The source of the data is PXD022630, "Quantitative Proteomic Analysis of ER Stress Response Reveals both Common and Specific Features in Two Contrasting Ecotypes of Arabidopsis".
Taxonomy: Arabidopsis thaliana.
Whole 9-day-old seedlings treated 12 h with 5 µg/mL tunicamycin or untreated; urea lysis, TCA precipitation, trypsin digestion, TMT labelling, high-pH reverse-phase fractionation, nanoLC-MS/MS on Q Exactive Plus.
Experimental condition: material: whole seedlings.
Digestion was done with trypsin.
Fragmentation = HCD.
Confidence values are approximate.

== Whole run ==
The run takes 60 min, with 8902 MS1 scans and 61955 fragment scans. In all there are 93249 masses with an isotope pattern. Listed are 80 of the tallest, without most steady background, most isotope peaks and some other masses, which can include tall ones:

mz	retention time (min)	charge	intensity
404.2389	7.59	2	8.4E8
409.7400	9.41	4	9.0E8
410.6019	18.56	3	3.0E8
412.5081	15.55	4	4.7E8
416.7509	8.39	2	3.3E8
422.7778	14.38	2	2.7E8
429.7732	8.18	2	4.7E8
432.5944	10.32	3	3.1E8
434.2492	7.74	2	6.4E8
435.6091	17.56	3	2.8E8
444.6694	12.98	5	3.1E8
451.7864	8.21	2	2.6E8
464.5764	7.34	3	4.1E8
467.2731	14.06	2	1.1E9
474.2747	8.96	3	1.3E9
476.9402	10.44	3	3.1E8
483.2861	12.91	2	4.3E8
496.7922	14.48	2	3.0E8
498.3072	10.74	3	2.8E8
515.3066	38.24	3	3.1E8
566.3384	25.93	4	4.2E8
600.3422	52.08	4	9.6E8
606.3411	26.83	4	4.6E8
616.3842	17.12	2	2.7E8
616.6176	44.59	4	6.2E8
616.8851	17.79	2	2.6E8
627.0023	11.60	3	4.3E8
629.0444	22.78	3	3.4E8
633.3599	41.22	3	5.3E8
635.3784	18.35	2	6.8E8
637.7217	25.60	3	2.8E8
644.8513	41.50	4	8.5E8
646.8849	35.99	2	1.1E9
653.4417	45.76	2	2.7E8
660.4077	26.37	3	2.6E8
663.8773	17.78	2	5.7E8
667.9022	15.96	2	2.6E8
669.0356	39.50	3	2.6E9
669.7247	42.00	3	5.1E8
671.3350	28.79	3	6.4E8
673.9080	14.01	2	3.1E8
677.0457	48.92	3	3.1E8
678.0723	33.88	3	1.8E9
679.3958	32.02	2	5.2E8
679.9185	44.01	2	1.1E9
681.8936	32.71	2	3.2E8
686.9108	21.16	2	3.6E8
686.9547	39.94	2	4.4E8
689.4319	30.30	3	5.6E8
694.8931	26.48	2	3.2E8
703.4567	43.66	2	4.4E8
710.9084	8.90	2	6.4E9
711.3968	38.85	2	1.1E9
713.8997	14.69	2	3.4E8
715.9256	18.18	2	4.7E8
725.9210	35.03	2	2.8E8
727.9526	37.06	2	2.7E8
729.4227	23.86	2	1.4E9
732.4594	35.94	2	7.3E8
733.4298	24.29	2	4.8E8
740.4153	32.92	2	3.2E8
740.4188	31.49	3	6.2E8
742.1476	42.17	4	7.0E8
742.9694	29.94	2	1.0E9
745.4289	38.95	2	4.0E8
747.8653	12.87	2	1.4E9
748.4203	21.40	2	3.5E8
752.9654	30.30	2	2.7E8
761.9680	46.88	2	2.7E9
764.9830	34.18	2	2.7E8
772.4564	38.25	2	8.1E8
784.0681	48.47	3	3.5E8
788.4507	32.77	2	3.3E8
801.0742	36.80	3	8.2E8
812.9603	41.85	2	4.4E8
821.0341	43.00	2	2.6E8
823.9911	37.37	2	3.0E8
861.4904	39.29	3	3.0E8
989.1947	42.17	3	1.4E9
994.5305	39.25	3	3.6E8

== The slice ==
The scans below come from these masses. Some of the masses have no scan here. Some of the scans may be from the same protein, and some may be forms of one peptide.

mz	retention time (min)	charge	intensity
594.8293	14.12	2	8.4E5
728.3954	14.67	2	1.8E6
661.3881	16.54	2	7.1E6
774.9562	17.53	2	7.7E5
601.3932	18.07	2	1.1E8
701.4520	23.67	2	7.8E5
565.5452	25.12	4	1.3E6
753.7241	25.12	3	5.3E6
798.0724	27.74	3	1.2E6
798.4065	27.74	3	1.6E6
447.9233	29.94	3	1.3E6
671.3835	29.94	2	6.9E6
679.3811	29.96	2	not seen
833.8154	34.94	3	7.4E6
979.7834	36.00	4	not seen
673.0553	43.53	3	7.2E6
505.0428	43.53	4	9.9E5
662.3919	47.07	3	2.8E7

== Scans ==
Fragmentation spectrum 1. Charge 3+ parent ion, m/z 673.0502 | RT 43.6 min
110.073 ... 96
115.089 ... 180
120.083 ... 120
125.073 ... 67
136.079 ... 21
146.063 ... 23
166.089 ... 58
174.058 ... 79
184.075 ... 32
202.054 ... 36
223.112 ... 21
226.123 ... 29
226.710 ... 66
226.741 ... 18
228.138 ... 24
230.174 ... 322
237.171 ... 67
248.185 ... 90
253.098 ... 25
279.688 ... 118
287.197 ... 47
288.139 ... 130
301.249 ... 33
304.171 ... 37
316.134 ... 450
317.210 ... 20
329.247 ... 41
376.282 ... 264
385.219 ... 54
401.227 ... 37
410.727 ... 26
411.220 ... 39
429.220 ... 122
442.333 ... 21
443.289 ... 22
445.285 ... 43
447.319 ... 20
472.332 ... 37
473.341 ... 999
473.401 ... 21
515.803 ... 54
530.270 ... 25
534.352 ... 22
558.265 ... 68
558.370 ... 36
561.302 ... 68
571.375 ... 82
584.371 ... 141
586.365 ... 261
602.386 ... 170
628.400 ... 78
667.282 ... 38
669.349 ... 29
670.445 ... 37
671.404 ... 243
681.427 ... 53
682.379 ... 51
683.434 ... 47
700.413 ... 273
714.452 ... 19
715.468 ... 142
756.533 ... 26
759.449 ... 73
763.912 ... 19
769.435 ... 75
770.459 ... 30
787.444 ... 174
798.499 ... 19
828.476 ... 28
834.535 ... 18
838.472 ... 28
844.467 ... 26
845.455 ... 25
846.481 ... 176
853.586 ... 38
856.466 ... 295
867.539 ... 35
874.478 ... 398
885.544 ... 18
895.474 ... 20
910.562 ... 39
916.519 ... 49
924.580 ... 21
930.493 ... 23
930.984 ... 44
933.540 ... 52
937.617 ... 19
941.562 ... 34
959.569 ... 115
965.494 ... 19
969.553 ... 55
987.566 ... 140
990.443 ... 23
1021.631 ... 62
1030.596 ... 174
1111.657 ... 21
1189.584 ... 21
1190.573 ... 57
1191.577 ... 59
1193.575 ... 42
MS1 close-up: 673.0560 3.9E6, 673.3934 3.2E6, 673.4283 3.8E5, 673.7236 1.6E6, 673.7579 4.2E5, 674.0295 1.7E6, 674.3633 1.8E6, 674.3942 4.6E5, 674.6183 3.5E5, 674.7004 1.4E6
Annotated peaks:
228.138	internal LN
230.174	cleaved tag
237.171	y2^2
287.197	b1
288.139	internal PW(diox)-CO
316.134	internal PW(diox)
376.282	y1
385.219	internal SSLP
429.220	internal LPW(diox)
445.285	a2
473.341	y2
515.803	y6^2
558.265	internal PW(diox)IE
558.370	a3
584.371	y3-H2O
586.365	b3
602.386	y3
700.413	b4
715.468	y4
759.449	a5
769.435	b5-H2O
787.444	b5
846.481	a6
856.466	b6-H2O
874.478	b6
916.519	y5-NH3
933.540	y5
959.569	a7
969.553	b7-H2O
987.566	b7
1030.596	y6
Possible identities:
1. (tmt)-GWLNSSLPW(diox)IEPK(tmt) [90%]
From: Rhodanese-like domain-containing protein 4, chloroplastic (STR4, Q9M158)

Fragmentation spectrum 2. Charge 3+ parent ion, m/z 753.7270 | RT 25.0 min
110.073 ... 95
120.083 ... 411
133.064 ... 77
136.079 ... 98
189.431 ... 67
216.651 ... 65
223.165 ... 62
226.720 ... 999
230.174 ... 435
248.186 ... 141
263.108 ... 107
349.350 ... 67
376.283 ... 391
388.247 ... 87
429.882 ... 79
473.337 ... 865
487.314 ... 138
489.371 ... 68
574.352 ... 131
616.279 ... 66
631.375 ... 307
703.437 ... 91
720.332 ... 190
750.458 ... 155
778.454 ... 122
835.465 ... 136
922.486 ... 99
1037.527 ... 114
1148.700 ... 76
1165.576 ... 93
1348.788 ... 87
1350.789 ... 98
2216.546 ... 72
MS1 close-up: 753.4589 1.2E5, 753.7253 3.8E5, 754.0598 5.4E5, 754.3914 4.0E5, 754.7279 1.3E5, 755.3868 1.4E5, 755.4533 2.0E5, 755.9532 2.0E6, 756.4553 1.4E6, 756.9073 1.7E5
Annotated peaks:
120.083	imm. F
230.174	cleaved tag
263.108	internal FD
376.283	y1
388.247	b2
473.337	y2
487.314	b3
574.352	b4
631.375	b5
703.437	y4
750.458	a6
778.454	b6
835.465	b7
922.486	b8
1037.527	b9
1165.576	b10
Possible identities:
1. (tmt)-ASVSGFGSDQFDETEPK(tmt) [99%]
From: Protein NRT1/ PTR FAMILY 6.3 (NPF6.3, Q05085)

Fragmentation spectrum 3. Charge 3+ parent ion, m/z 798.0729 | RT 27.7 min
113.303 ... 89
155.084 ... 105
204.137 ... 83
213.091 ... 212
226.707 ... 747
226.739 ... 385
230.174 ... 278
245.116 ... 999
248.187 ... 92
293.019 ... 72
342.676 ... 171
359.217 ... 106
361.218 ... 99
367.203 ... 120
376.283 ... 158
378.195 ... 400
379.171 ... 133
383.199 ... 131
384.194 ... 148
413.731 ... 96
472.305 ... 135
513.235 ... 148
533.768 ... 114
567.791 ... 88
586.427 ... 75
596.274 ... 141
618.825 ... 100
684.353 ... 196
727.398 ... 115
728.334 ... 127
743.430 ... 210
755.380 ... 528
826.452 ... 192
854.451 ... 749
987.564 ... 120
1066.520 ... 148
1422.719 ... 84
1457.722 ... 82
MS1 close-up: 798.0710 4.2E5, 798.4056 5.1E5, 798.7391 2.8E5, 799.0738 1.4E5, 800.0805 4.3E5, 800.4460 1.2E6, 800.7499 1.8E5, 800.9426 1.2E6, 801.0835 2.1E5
Annotated peaks:
155.084	internal PG
213.091	internal PD
230.174	cleaved tag
245.116	y2
342.676	b4^2
361.218	b1
378.195	b5^2
383.199	internal AVPD
384.194	internal PGTQ
513.235	internal PGTQE
533.768	b8^2
618.825	b10^2
755.380	b5
826.452	a6
854.451	b6
Possible identities:
1. (tmt)-MHGEAVPDLGLAPGTQETNPE [90%]
From: Beta-amylase 2, chloroplastic (BAM2, O65258)

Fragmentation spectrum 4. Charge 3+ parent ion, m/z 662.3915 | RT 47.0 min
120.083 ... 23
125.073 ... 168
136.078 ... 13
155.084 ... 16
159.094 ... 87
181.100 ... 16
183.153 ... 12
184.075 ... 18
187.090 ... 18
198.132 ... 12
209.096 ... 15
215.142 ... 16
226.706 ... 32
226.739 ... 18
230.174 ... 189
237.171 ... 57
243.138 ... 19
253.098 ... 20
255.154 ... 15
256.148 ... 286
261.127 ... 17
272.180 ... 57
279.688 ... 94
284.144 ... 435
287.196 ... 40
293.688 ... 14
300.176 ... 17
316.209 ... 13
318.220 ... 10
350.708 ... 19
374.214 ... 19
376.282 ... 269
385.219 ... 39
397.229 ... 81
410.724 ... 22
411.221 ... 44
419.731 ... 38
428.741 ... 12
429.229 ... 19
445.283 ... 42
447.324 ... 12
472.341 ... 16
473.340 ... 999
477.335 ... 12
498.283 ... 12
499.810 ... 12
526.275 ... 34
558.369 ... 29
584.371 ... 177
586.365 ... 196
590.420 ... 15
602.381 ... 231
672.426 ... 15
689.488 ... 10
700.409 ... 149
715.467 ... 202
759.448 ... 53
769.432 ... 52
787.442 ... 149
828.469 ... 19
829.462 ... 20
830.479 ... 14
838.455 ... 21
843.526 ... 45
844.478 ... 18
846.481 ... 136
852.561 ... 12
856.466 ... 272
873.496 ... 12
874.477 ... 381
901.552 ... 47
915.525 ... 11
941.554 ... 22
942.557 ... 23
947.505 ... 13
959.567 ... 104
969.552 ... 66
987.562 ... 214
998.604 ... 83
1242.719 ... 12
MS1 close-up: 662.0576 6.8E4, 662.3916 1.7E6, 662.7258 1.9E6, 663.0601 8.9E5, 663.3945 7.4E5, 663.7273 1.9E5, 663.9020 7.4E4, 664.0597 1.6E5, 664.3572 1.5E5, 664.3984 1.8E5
Relative to scan 1, the neutral mass is about 31.98 Da lighter. Recurring here: that scan's b5, b6, b7, y1, y2, y2^2, y3 and y4. Shifted by that mass, divided by the ion's charge: that scan's y5 to 901.552, y6 to 998.604, y6^2 to 499.810.
Annotated peaks:
159.094	imm. W
215.142	internal IE-CO
230.174	cleaved tag
237.171	y2^2
243.138	internal IE
256.148	internal PW-CO
272.180	internal WL-CO
284.144	internal PW
287.196	b1
300.176	internal WL
376.282	y1
385.219	internal SSLP
397.229	internal LPW
445.283	a2
473.340	y2
499.810	y6^2
526.275	internal PWIE
558.369	a3
584.371	y3-H2O
586.365	b3
602.381	y3
700.409	b4
715.467	y4
759.448	a5
769.432	b5-H2O
787.442	b5
846.481	a6
856.466	b6-H2O
874.477	b6
901.552	y5
959.567	a7
969.552	b7-H2O
987.562	b7
998.604	y6
Possible identities:
1. (tmt)-GWLNSSLPWIEPK(tmt) [99%]
From: Rhodanese-like domain-containing protein 4, chloroplastic (STR4, Q9M158)

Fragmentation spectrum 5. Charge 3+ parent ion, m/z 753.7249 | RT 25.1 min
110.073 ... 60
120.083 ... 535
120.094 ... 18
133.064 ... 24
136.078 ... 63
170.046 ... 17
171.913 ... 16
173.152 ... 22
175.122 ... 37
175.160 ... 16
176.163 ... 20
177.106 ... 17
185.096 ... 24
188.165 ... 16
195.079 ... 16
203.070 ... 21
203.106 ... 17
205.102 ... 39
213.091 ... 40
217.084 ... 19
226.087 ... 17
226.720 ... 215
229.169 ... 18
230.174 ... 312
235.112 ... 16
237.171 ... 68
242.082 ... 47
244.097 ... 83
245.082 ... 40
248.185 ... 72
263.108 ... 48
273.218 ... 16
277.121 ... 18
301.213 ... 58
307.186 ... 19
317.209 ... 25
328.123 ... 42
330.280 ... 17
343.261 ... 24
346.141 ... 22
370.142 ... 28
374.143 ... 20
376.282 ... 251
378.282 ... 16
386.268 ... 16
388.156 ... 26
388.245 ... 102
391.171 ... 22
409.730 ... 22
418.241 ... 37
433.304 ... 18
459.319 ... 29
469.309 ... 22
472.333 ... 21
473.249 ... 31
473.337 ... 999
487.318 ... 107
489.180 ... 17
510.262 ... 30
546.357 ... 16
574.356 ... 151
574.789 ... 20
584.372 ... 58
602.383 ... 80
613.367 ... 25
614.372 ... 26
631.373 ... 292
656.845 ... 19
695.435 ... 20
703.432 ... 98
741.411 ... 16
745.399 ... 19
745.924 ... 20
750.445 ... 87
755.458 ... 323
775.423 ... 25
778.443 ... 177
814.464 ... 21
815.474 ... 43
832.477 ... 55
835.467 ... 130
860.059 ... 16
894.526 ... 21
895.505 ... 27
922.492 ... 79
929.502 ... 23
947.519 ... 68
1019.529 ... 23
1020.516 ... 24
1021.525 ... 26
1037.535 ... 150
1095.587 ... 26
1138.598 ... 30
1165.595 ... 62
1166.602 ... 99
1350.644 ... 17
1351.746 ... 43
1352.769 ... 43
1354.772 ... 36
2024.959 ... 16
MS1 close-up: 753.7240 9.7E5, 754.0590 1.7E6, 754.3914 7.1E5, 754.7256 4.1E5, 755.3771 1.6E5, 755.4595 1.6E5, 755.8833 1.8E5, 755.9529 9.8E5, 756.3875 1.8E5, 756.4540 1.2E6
The same precursor as scan 2 and at about the same time. Recurring here: scan 2's b6, b7, b8, b9, b10, y1, y2 and y4.
Annotated peaks:
120.083	imm. F
177.106	internal GF-CO
203.070	internal SD
205.102	internal GF
217.084	internal DE-CO
230.174	cleaved tag
235.112	internal FD-CO
237.171	y2^2
244.097	internal DQ
245.082	internal DE
263.108	internal FD
273.218	a1
301.213	b1
376.282	y1
388.156	internal GSDQ
388.245	b2
391.171	internal DQF
459.319	a3
469.309	b3-H2O
473.337	y2
487.318	b3
546.357	a4
574.356	b4
584.372	y3-H2O
602.383	y3
613.367	b5-H2O
631.373	b5
703.432	y4
750.445	a6
778.443	b6
814.464	y5-H2O
832.477	y5
835.467	b7
922.492	b8
929.502	y6-H2O
947.519	y6
1019.529	b9-H2O
1020.516	b9-H2O iso1
1021.525	b9-H2O iso2
1037.535	b9
1165.595	b10
Possible identities:
1. (tmt)-ASVSGFGSDQFDETEPK(tmt) [99%]
From: Protein NRT1/ PTR FAMILY 6.3 (NPF6.3, Q05085)

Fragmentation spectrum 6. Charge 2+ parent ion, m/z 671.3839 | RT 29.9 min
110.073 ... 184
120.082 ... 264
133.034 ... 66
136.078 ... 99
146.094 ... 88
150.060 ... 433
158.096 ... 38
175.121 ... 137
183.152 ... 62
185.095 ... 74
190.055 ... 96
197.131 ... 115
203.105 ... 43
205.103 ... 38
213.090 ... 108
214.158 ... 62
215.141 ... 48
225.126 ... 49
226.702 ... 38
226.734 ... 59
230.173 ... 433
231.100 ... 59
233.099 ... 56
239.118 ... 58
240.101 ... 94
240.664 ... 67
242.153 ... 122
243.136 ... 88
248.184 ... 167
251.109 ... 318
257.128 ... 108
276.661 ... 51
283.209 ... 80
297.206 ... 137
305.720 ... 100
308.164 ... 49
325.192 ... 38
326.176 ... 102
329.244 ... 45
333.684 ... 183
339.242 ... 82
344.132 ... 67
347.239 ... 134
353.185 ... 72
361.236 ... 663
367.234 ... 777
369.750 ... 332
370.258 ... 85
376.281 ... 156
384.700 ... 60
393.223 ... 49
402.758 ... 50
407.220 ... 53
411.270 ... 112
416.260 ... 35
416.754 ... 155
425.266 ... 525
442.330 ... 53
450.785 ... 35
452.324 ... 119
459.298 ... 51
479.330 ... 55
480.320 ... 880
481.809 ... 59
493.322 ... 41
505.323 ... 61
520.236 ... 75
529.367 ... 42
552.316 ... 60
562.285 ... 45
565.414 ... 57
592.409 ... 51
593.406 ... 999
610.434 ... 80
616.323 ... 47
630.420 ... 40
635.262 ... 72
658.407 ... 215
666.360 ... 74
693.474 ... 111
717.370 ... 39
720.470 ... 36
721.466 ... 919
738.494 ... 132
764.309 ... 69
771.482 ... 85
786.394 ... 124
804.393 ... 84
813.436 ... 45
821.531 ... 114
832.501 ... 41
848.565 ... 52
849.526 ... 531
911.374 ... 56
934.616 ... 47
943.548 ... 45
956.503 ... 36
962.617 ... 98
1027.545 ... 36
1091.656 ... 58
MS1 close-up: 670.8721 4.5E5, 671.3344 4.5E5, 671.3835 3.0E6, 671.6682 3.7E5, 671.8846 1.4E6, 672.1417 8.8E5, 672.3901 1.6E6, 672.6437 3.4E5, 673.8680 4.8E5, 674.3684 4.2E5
Annotated peaks:
110.073	imm. H
150.060	y1
203.105	internal ET-CO
213.090	internal ET-H2O
214.158	internal LQ-CO
215.141	internal LE-CO
225.126	internal LE-H2O
230.173	cleaved tag
231.100	internal ET
233.099	y2-H2O
242.153	internal LQ
243.136	internal LE
251.109	y2
257.128	internal QQ
339.242	a1
361.236	b4^2
367.234	b1
416.260	b5-H2O^2
416.754	b5-NH3^2
425.266	b5^2
452.324	a2
480.320	b2
481.809	b6^2
565.414	a3
593.406	b3
693.474	a4
721.466	b4
821.531	a5
832.501	b5-NH3
849.526	b5
934.616	a6
962.617	b6
1091.656	b7
Possible identities:
1. (tmt)-HILQQLETM [99%]
From: Small ribosomal subunit protein eS19z (RPS19A, Q9SGA6) (or a close relative)

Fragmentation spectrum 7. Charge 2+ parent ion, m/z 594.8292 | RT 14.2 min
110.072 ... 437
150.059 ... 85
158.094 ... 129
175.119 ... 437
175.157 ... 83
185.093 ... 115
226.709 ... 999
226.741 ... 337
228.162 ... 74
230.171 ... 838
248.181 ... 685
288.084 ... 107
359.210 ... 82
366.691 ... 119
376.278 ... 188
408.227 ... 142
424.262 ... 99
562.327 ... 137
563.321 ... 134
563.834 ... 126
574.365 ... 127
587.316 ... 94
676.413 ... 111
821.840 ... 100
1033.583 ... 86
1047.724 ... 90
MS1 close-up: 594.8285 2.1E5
Annotated peaks: no ion series assigned
Possible identities: none found

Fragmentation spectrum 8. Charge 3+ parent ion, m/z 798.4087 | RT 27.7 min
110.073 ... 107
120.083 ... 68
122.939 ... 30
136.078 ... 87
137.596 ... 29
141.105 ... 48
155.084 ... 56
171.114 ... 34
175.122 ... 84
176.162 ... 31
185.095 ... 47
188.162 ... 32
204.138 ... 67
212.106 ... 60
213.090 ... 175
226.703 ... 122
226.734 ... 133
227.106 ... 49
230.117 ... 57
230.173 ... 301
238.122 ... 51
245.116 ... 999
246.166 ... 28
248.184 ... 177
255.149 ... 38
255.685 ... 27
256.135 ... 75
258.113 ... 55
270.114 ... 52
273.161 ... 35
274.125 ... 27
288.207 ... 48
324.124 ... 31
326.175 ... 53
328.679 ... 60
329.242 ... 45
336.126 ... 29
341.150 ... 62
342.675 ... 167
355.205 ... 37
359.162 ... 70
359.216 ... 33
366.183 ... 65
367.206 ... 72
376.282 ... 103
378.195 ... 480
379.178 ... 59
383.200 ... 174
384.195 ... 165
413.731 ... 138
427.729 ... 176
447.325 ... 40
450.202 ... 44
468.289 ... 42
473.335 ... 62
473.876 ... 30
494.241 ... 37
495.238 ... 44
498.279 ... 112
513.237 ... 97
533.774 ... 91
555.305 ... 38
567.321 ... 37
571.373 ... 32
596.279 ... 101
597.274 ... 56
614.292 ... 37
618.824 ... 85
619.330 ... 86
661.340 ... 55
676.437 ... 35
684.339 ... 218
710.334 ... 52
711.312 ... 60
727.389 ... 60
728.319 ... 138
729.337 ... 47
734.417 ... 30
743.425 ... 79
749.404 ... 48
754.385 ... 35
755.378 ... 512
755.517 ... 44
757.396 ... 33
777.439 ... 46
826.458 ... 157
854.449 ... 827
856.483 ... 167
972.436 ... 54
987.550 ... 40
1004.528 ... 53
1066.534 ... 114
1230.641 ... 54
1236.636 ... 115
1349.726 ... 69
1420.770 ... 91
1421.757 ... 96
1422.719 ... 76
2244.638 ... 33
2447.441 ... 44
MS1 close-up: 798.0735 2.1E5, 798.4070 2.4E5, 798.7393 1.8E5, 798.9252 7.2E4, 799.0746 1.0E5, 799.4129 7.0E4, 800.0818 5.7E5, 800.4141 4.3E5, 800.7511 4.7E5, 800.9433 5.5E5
Annotated peaks:
110.073	imm. H
155.084	internal PG
171.114	internal AV
185.095	internal PD-CO
212.106	internal NP
213.090	internal PD
227.106	y2-H2O
230.117	internal TQ
230.173	cleaved tag
238.122	internal PGT-H2O
245.116	y2
256.135	internal PGT
258.113	internal QE
326.175	internal PDL
341.150	y3-H2O
342.675	b4^2
359.162	y3
378.195	b5^2
383.200	internal AVPD
384.195	internal PGTQ
427.729	b6^2
498.279	b2
513.237	internal PGTQE
533.774	b8^2
555.305	b3
567.321	internal PDLGLA
614.292	internal PGTQET
618.824	b10^2
619.330	b10^2 iso1
684.339	b4
727.389	a5
755.378	b5
826.458	a6
854.449	b6
972.436	y9
1066.534	b8
1236.636	b10
1349.726	b11
1420.770	b12
1421.757	b12 iso1
Possible identities:
1. (tmt)-MHGEAVPDLGLAPGTQETNPE picked at isotope +1 [99%]
From: Beta-amylase 2, chloroplastic (BAM2, O65258)

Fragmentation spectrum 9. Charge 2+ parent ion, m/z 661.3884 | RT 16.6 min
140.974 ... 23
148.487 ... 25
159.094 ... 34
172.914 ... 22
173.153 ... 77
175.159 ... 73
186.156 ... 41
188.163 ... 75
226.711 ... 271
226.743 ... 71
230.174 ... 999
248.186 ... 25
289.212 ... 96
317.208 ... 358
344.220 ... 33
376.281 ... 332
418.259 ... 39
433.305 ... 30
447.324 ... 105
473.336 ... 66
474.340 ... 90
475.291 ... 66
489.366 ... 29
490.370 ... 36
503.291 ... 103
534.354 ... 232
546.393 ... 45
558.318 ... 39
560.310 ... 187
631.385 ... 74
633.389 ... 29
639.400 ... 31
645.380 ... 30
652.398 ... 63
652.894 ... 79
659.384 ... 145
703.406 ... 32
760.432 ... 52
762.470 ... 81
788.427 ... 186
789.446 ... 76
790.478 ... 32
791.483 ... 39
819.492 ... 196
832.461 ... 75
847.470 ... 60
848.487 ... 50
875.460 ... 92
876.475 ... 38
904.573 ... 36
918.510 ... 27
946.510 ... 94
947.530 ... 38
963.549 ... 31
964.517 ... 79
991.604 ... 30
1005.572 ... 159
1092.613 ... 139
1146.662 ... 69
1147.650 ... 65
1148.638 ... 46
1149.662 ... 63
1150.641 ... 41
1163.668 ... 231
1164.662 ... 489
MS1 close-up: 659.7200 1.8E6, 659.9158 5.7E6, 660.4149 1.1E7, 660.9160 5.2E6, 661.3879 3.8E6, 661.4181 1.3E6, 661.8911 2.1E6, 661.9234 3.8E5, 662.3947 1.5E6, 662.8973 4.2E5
Annotated peaks:
159.094	imm. W
230.174	cleaved tag
289.212	a1
317.208	b1
376.281	y1
447.324	y2
475.291	a2
503.291	b2
534.354	y3
560.310	b3
631.385	a4
645.380	y4-H2O
659.384	b4
760.432	a5
762.470	y5
788.427	b5
819.492	y6
847.470	a6
848.487	a6 iso1
875.460	b6
876.475	b6 iso1
1005.572	y7
Possible identities:
1. (tmt)-SWGVESAK(tmt) [99%]
From: Rhodanese-like domain-containing protein 4, chloroplastic (STR4, Q9M158)

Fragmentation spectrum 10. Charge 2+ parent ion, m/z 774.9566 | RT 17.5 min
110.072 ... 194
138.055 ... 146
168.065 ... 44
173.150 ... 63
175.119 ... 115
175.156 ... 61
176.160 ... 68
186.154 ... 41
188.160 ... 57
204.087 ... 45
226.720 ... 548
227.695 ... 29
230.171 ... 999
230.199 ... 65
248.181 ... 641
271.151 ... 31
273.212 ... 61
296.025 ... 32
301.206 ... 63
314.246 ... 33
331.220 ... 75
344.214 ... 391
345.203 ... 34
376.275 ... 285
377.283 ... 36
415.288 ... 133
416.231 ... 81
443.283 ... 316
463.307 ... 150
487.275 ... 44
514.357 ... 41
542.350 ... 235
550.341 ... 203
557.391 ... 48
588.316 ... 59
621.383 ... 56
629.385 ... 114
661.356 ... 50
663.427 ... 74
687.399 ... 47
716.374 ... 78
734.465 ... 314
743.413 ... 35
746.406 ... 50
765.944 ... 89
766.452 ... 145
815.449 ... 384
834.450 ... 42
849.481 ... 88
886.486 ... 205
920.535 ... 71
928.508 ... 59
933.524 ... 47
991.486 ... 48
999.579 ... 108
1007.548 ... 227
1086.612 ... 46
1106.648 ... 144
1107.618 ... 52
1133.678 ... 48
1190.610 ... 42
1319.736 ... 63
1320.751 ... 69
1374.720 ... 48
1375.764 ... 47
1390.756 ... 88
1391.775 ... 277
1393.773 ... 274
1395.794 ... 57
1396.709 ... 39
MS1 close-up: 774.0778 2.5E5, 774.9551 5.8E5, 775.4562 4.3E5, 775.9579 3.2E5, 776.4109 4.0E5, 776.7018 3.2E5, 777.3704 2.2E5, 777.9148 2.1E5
Annotated peaks:
230.171	cleaved tag
344.214	b1
376.275	y1
377.283	y1 iso1
415.288	a2
443.283	b2
463.307	y2
514.357	a3
542.350	b3
550.341	y3
629.385	b4
663.427	y4
734.465	y5
765.944	parent-H2O^2
766.452	parent-NH3^2
815.449	b6
849.481	y6
886.486	b7
920.535	y7
999.579	b8
1007.548	y8
1086.612	b9
Possible identities:
1. (tmt)-NVVSADAISSK(tmt) [90%]
From: Large ribosomal subunit protein eL27z (RPL27A, Q9SKX8)

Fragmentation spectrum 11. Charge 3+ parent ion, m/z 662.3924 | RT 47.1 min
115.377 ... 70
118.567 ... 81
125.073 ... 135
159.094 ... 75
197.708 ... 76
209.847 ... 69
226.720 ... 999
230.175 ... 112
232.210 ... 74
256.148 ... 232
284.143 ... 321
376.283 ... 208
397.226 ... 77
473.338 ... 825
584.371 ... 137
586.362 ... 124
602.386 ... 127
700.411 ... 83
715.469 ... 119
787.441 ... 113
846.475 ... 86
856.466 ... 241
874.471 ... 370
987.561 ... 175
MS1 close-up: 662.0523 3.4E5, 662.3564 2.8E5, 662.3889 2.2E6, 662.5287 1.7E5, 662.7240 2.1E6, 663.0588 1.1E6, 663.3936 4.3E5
The same precursor as scan 4 and at about the same time. Recurring here: that scan's b4, b5, b6, b7, y1, y2, y3 and y4.
Annotated peaks:
159.094	imm. W
230.175	cleaved tag
256.148	internal PW-CO
284.143	internal PW
376.283	y1
397.226	internal LPW
473.338	y2
584.371	y3-H2O
586.362	b3
602.386	y3
700.411	b4
715.469	y4
787.441	b5
846.475	a6
856.466	b6-H2O
874.471	b6
987.561	b7
Possible identities:
1. (tmt)-GWLNSSLPWIEPK(tmt) [99%]
From: Rhodanese-like domain-containing protein 4, chloroplastic (STR4, Q9M158)

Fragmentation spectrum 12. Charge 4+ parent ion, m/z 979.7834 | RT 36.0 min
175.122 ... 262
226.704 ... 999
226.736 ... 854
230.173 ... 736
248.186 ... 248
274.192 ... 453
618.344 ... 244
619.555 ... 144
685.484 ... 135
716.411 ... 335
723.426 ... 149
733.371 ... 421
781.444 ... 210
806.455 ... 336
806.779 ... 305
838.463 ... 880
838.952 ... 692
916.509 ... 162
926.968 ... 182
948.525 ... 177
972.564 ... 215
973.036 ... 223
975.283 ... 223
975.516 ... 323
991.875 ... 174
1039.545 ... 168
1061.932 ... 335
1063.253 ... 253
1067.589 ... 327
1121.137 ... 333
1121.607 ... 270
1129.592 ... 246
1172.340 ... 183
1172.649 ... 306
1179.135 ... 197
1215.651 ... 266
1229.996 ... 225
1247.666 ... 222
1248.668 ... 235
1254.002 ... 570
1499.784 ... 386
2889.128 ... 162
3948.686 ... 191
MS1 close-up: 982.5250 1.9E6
Annotated peaks:
175.122	y1
230.173	cleaved tag
274.192	y2
618.344	b4
716.411	y6
723.426	b9^2
733.371	b5
806.455	b16^3
806.779	b16^3 iso1
838.463	b11^2
838.952	b11^2 iso1
948.525	b20^3
972.564	y15^2
975.283	parent-H2O^4
975.516	b7
1061.932	y24^3
1067.589	b23^3
1121.137	y18^2
1248.668	b17-H2O^2
1499.784	y13
Possible identities:
1. (tmt)-SSVDDIEIK(tmt)DDAPESK(tmt)PSLEELDALEEVR [90%]
From: Protein SEEDLING PLASTID DEVELOPMENT 1 (SPD1, F4J3R7)

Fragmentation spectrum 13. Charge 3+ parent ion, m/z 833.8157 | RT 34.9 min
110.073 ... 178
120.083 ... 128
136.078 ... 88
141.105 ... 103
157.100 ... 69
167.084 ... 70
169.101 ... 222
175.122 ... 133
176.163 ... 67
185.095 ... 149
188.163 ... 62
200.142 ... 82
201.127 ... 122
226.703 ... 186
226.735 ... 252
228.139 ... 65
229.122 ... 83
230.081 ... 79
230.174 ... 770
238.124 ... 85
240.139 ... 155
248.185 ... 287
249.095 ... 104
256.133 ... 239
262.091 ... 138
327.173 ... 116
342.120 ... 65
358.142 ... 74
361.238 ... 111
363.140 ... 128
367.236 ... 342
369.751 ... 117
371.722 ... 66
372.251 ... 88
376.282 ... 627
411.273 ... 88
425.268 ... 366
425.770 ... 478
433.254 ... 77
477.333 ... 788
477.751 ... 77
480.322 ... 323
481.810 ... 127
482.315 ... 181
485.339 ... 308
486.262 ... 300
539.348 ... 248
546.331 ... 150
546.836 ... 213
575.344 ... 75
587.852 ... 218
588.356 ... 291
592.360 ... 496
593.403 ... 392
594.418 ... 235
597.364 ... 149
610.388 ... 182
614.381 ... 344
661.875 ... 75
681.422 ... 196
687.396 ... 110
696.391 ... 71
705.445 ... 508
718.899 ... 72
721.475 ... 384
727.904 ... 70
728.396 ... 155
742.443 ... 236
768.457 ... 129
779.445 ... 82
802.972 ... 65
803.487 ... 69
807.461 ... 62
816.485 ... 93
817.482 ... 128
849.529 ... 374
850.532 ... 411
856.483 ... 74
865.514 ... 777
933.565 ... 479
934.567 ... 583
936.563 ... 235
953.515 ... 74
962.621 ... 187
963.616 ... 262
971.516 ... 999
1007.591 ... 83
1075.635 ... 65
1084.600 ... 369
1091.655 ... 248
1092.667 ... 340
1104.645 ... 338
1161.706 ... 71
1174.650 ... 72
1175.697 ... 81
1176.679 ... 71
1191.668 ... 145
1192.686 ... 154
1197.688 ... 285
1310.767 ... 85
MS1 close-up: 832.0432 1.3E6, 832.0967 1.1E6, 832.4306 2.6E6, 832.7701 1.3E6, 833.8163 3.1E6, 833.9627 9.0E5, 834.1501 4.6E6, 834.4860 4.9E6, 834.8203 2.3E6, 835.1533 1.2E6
Relative to scan 6, the neutral mass is about 1157.67 Da heavier. Shared peaks include scan 6's b3, b4, b4^2, b5, b5^2, b6, b6^2 and b7.
Annotated peaks:
110.073	imm. H
230.174	cleaved tag
361.238	b4^2
363.140	internal TM(ox)N
367.236	b1
376.282	y1
425.268	b5^2
477.333	y2
480.322	b2
481.810	b6^2
546.331	b7^2
587.852	b8-H2O^2
588.356	b8-H2O^2 iso1
592.360	y3
593.403	b3
661.875	b9-NH3^2
696.391	y10-NH3^2
705.445	y4
721.475	b4
816.485	y5-H2O
849.529	b5
933.565	y6
962.621	b6
1091.655	b7
1175.697	b8-NH3
Possible identities:
1. (tmt)-HILQQLETM(ox)NIVELDTK(tmt) [99%]
From: Small ribosomal subunit protein eS19z (RPS19A, Q9SGA6)

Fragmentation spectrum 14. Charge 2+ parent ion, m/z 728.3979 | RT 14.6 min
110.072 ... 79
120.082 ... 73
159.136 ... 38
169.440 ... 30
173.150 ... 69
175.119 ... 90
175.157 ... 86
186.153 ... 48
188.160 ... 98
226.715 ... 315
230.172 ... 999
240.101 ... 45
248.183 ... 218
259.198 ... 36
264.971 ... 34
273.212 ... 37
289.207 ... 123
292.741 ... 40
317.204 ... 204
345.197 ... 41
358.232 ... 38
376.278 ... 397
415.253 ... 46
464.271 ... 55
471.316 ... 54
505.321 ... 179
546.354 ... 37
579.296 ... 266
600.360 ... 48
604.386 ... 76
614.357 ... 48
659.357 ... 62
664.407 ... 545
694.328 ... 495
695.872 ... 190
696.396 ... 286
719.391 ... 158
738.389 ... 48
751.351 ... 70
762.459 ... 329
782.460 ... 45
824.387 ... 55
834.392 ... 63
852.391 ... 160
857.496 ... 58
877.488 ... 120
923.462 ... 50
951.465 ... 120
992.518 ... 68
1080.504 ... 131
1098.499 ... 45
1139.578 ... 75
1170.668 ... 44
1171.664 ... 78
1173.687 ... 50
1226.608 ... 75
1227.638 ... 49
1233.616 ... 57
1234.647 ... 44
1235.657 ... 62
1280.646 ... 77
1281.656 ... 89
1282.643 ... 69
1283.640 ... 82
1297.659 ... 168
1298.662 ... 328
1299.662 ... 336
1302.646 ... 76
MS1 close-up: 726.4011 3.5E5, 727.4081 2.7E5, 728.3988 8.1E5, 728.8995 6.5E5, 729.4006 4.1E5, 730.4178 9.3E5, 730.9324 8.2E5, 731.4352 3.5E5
Annotated peaks:
120.082	imm. F
230.172	cleaved tag
289.207	a1
317.204	b1
376.278	y1
464.271	b2
505.321	y2
579.296	b3
604.386	y3
694.328	b4
719.391	parent-H2O^2
751.351	b5
762.459	y5
834.392	b6-H2O
852.391	b6
877.488	y6
923.462	a7
951.465	b7
992.518	y7
1080.504	b8
1139.578	y8
Possible identities:
1. (tmt)-SFDDGTVEK(tmt) [99%]
From: Large ribosomal subunit protein eL27z (RPL27A, Q9SKX8)

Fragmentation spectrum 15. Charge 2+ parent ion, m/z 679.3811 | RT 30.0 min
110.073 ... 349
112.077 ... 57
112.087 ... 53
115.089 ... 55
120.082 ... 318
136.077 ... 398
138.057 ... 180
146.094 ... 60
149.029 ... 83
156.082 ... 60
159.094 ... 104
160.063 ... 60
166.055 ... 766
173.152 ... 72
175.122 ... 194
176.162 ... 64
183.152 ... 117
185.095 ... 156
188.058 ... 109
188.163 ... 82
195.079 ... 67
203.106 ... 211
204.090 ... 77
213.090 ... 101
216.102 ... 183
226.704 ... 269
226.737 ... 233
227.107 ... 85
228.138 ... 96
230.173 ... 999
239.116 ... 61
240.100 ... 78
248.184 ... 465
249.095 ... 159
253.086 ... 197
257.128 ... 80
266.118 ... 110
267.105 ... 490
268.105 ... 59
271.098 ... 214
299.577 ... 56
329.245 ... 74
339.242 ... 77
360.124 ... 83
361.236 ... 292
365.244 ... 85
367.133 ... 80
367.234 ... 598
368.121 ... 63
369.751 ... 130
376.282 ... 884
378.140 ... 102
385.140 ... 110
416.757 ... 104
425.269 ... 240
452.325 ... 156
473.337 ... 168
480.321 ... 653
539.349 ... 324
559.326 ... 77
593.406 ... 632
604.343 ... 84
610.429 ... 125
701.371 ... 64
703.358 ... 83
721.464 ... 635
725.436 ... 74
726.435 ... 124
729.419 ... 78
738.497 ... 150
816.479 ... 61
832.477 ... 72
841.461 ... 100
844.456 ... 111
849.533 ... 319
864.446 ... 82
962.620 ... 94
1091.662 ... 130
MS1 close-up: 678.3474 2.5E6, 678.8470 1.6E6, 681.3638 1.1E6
Relative to scan 6, this peptide measures about 15.99 Da heavier. Recurring here: that scan's b2, b3, b4, b4^2, b5, b5^2, b6 and b7. Moved by the same mass: scan 6's y1 to 166.055, y2 to 267.105.
Annotated peaks:
110.073	imm. H
166.055	y1
203.106	y2-CH4SO
230.173	cleaved tag
249.095	y2-H2O
267.105	y2
268.105	y2 iso1
339.242	a1
361.236	b4^2
367.234	b1
378.140	y3-H2O
416.757	b5-NH3^2
425.269	b5^2
452.325	a2
480.321	b2
593.406	b3
721.464	b4
849.533	b5
962.620	b6
1091.662	b7
Possible identities:
1. (tmt)-HILQQLETM(ox) [99%]
From: Small ribosomal subunit protein eS19z (RPS19A, Q9SGA6) (or a close relative)

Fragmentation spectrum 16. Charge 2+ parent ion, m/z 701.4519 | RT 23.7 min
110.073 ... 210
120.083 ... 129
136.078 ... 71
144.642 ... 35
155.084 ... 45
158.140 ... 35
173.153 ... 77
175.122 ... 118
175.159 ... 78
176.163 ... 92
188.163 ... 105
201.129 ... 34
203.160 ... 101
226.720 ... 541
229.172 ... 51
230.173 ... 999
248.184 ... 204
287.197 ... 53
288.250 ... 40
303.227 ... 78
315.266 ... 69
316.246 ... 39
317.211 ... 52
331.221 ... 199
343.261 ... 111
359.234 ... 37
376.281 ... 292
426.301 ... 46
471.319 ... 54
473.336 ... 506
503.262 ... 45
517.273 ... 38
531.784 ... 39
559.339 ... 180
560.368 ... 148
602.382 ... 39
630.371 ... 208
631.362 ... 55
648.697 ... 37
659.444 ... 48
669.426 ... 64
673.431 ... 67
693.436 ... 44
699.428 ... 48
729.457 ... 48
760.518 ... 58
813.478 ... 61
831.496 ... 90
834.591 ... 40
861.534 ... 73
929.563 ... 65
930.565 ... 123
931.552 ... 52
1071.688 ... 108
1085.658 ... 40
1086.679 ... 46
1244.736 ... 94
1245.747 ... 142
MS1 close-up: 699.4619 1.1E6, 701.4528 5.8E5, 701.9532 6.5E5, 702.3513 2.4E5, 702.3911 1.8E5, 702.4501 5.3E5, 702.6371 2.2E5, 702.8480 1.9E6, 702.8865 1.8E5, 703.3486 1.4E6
Annotated peaks:
230.173	cleaved tag
303.227	a1
331.221	b1
376.281	y1
473.336	y2
560.368	y3
729.457	b5
861.534	y6
929.563	b7
1071.688	y8
Possible identities:
1. (tmt)-TPLTSISPK(tmt) [95%]
From: Phosphatidate cytidylyltransferase 4, chloroplastic (CDS4, Q94A03)

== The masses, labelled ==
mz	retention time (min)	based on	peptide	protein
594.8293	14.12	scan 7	unknown	-
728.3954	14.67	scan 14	(tmt)-SFDDGTVEK(tmt)	RPL27A
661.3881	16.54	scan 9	(tmt)-SWGVESAK(tmt)	STR4
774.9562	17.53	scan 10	(tmt)-NVVSADAISSK(tmt)	RPL27A
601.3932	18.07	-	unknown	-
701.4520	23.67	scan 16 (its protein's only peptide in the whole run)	(tmt)-TPLTSISPK(tmt)	CDS4 (rests on one peptide)
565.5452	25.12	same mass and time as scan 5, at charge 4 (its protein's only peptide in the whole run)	(tmt)-ASVSGFGSDQFDETEPK(tmt)	NPF6.3 (rests on one peptide)
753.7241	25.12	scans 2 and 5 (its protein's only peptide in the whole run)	(tmt)-ASVSGFGSDQFDETEPK(tmt)	NPF6.3 (rests on one peptide)
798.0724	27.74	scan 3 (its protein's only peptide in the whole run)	(tmt)-MHGEAVPDLGLAPGTQETNPE	BAM2 (rests on one peptide)
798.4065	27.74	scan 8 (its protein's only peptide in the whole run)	(tmt)-MHGEAVPDLGLAPGTQETNPE picked at isotope +1	BAM2 (rests on one peptide)
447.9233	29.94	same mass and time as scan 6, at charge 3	(tmt)-HILQQLETM	RPS19A (or a close relative)
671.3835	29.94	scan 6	(tmt)-HILQQLETM	RPS19A (or a close relative)
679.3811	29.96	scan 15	(tmt)-HILQQLETM(ox)	RPS19A (or a close relative)
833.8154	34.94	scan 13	(tmt)-HILQQLETM(ox)NIVELDTK(tmt)	RPS19A
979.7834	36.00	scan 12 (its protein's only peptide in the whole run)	(tmt)-SSVDDIEIK(tmt)DDAPESK(tmt)PSLEELDALEEVR	SPD1 (rests on one peptide)
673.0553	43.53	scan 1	(tmt)-GWLNSSLPW(diox)IEPK(tmt)	STR4
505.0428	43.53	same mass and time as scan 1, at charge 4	(tmt)-GWLNSSLPW(diox)IEPK(tmt)	STR4
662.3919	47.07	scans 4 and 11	(tmt)-GWLNSSLPWIEPK(tmt)	STR4

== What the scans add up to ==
- Scans 1, 4, 9 and 11: 2 peptides of Rhodanese-like domain-containing protein 4, chloroplastic (STR4, Q9M158). These scans cover residues 129-136 and 240-252 of its 466 residues.
- Scans 6, 13 and 15: 2 peptides of Small ribosomal subunit protein eS19z (RPS19A, Q9SGA6). These scans cover residues 103-119 of its 143 residues. 1 of the peptides could also come from a close relative.
- Scans 10 and 14: 2 peptides of Large ribosomal subunit protein eL27z (RPL27A, Q9SKX8). These scans cover residues 28-36 and 93-103 of its 135 residues.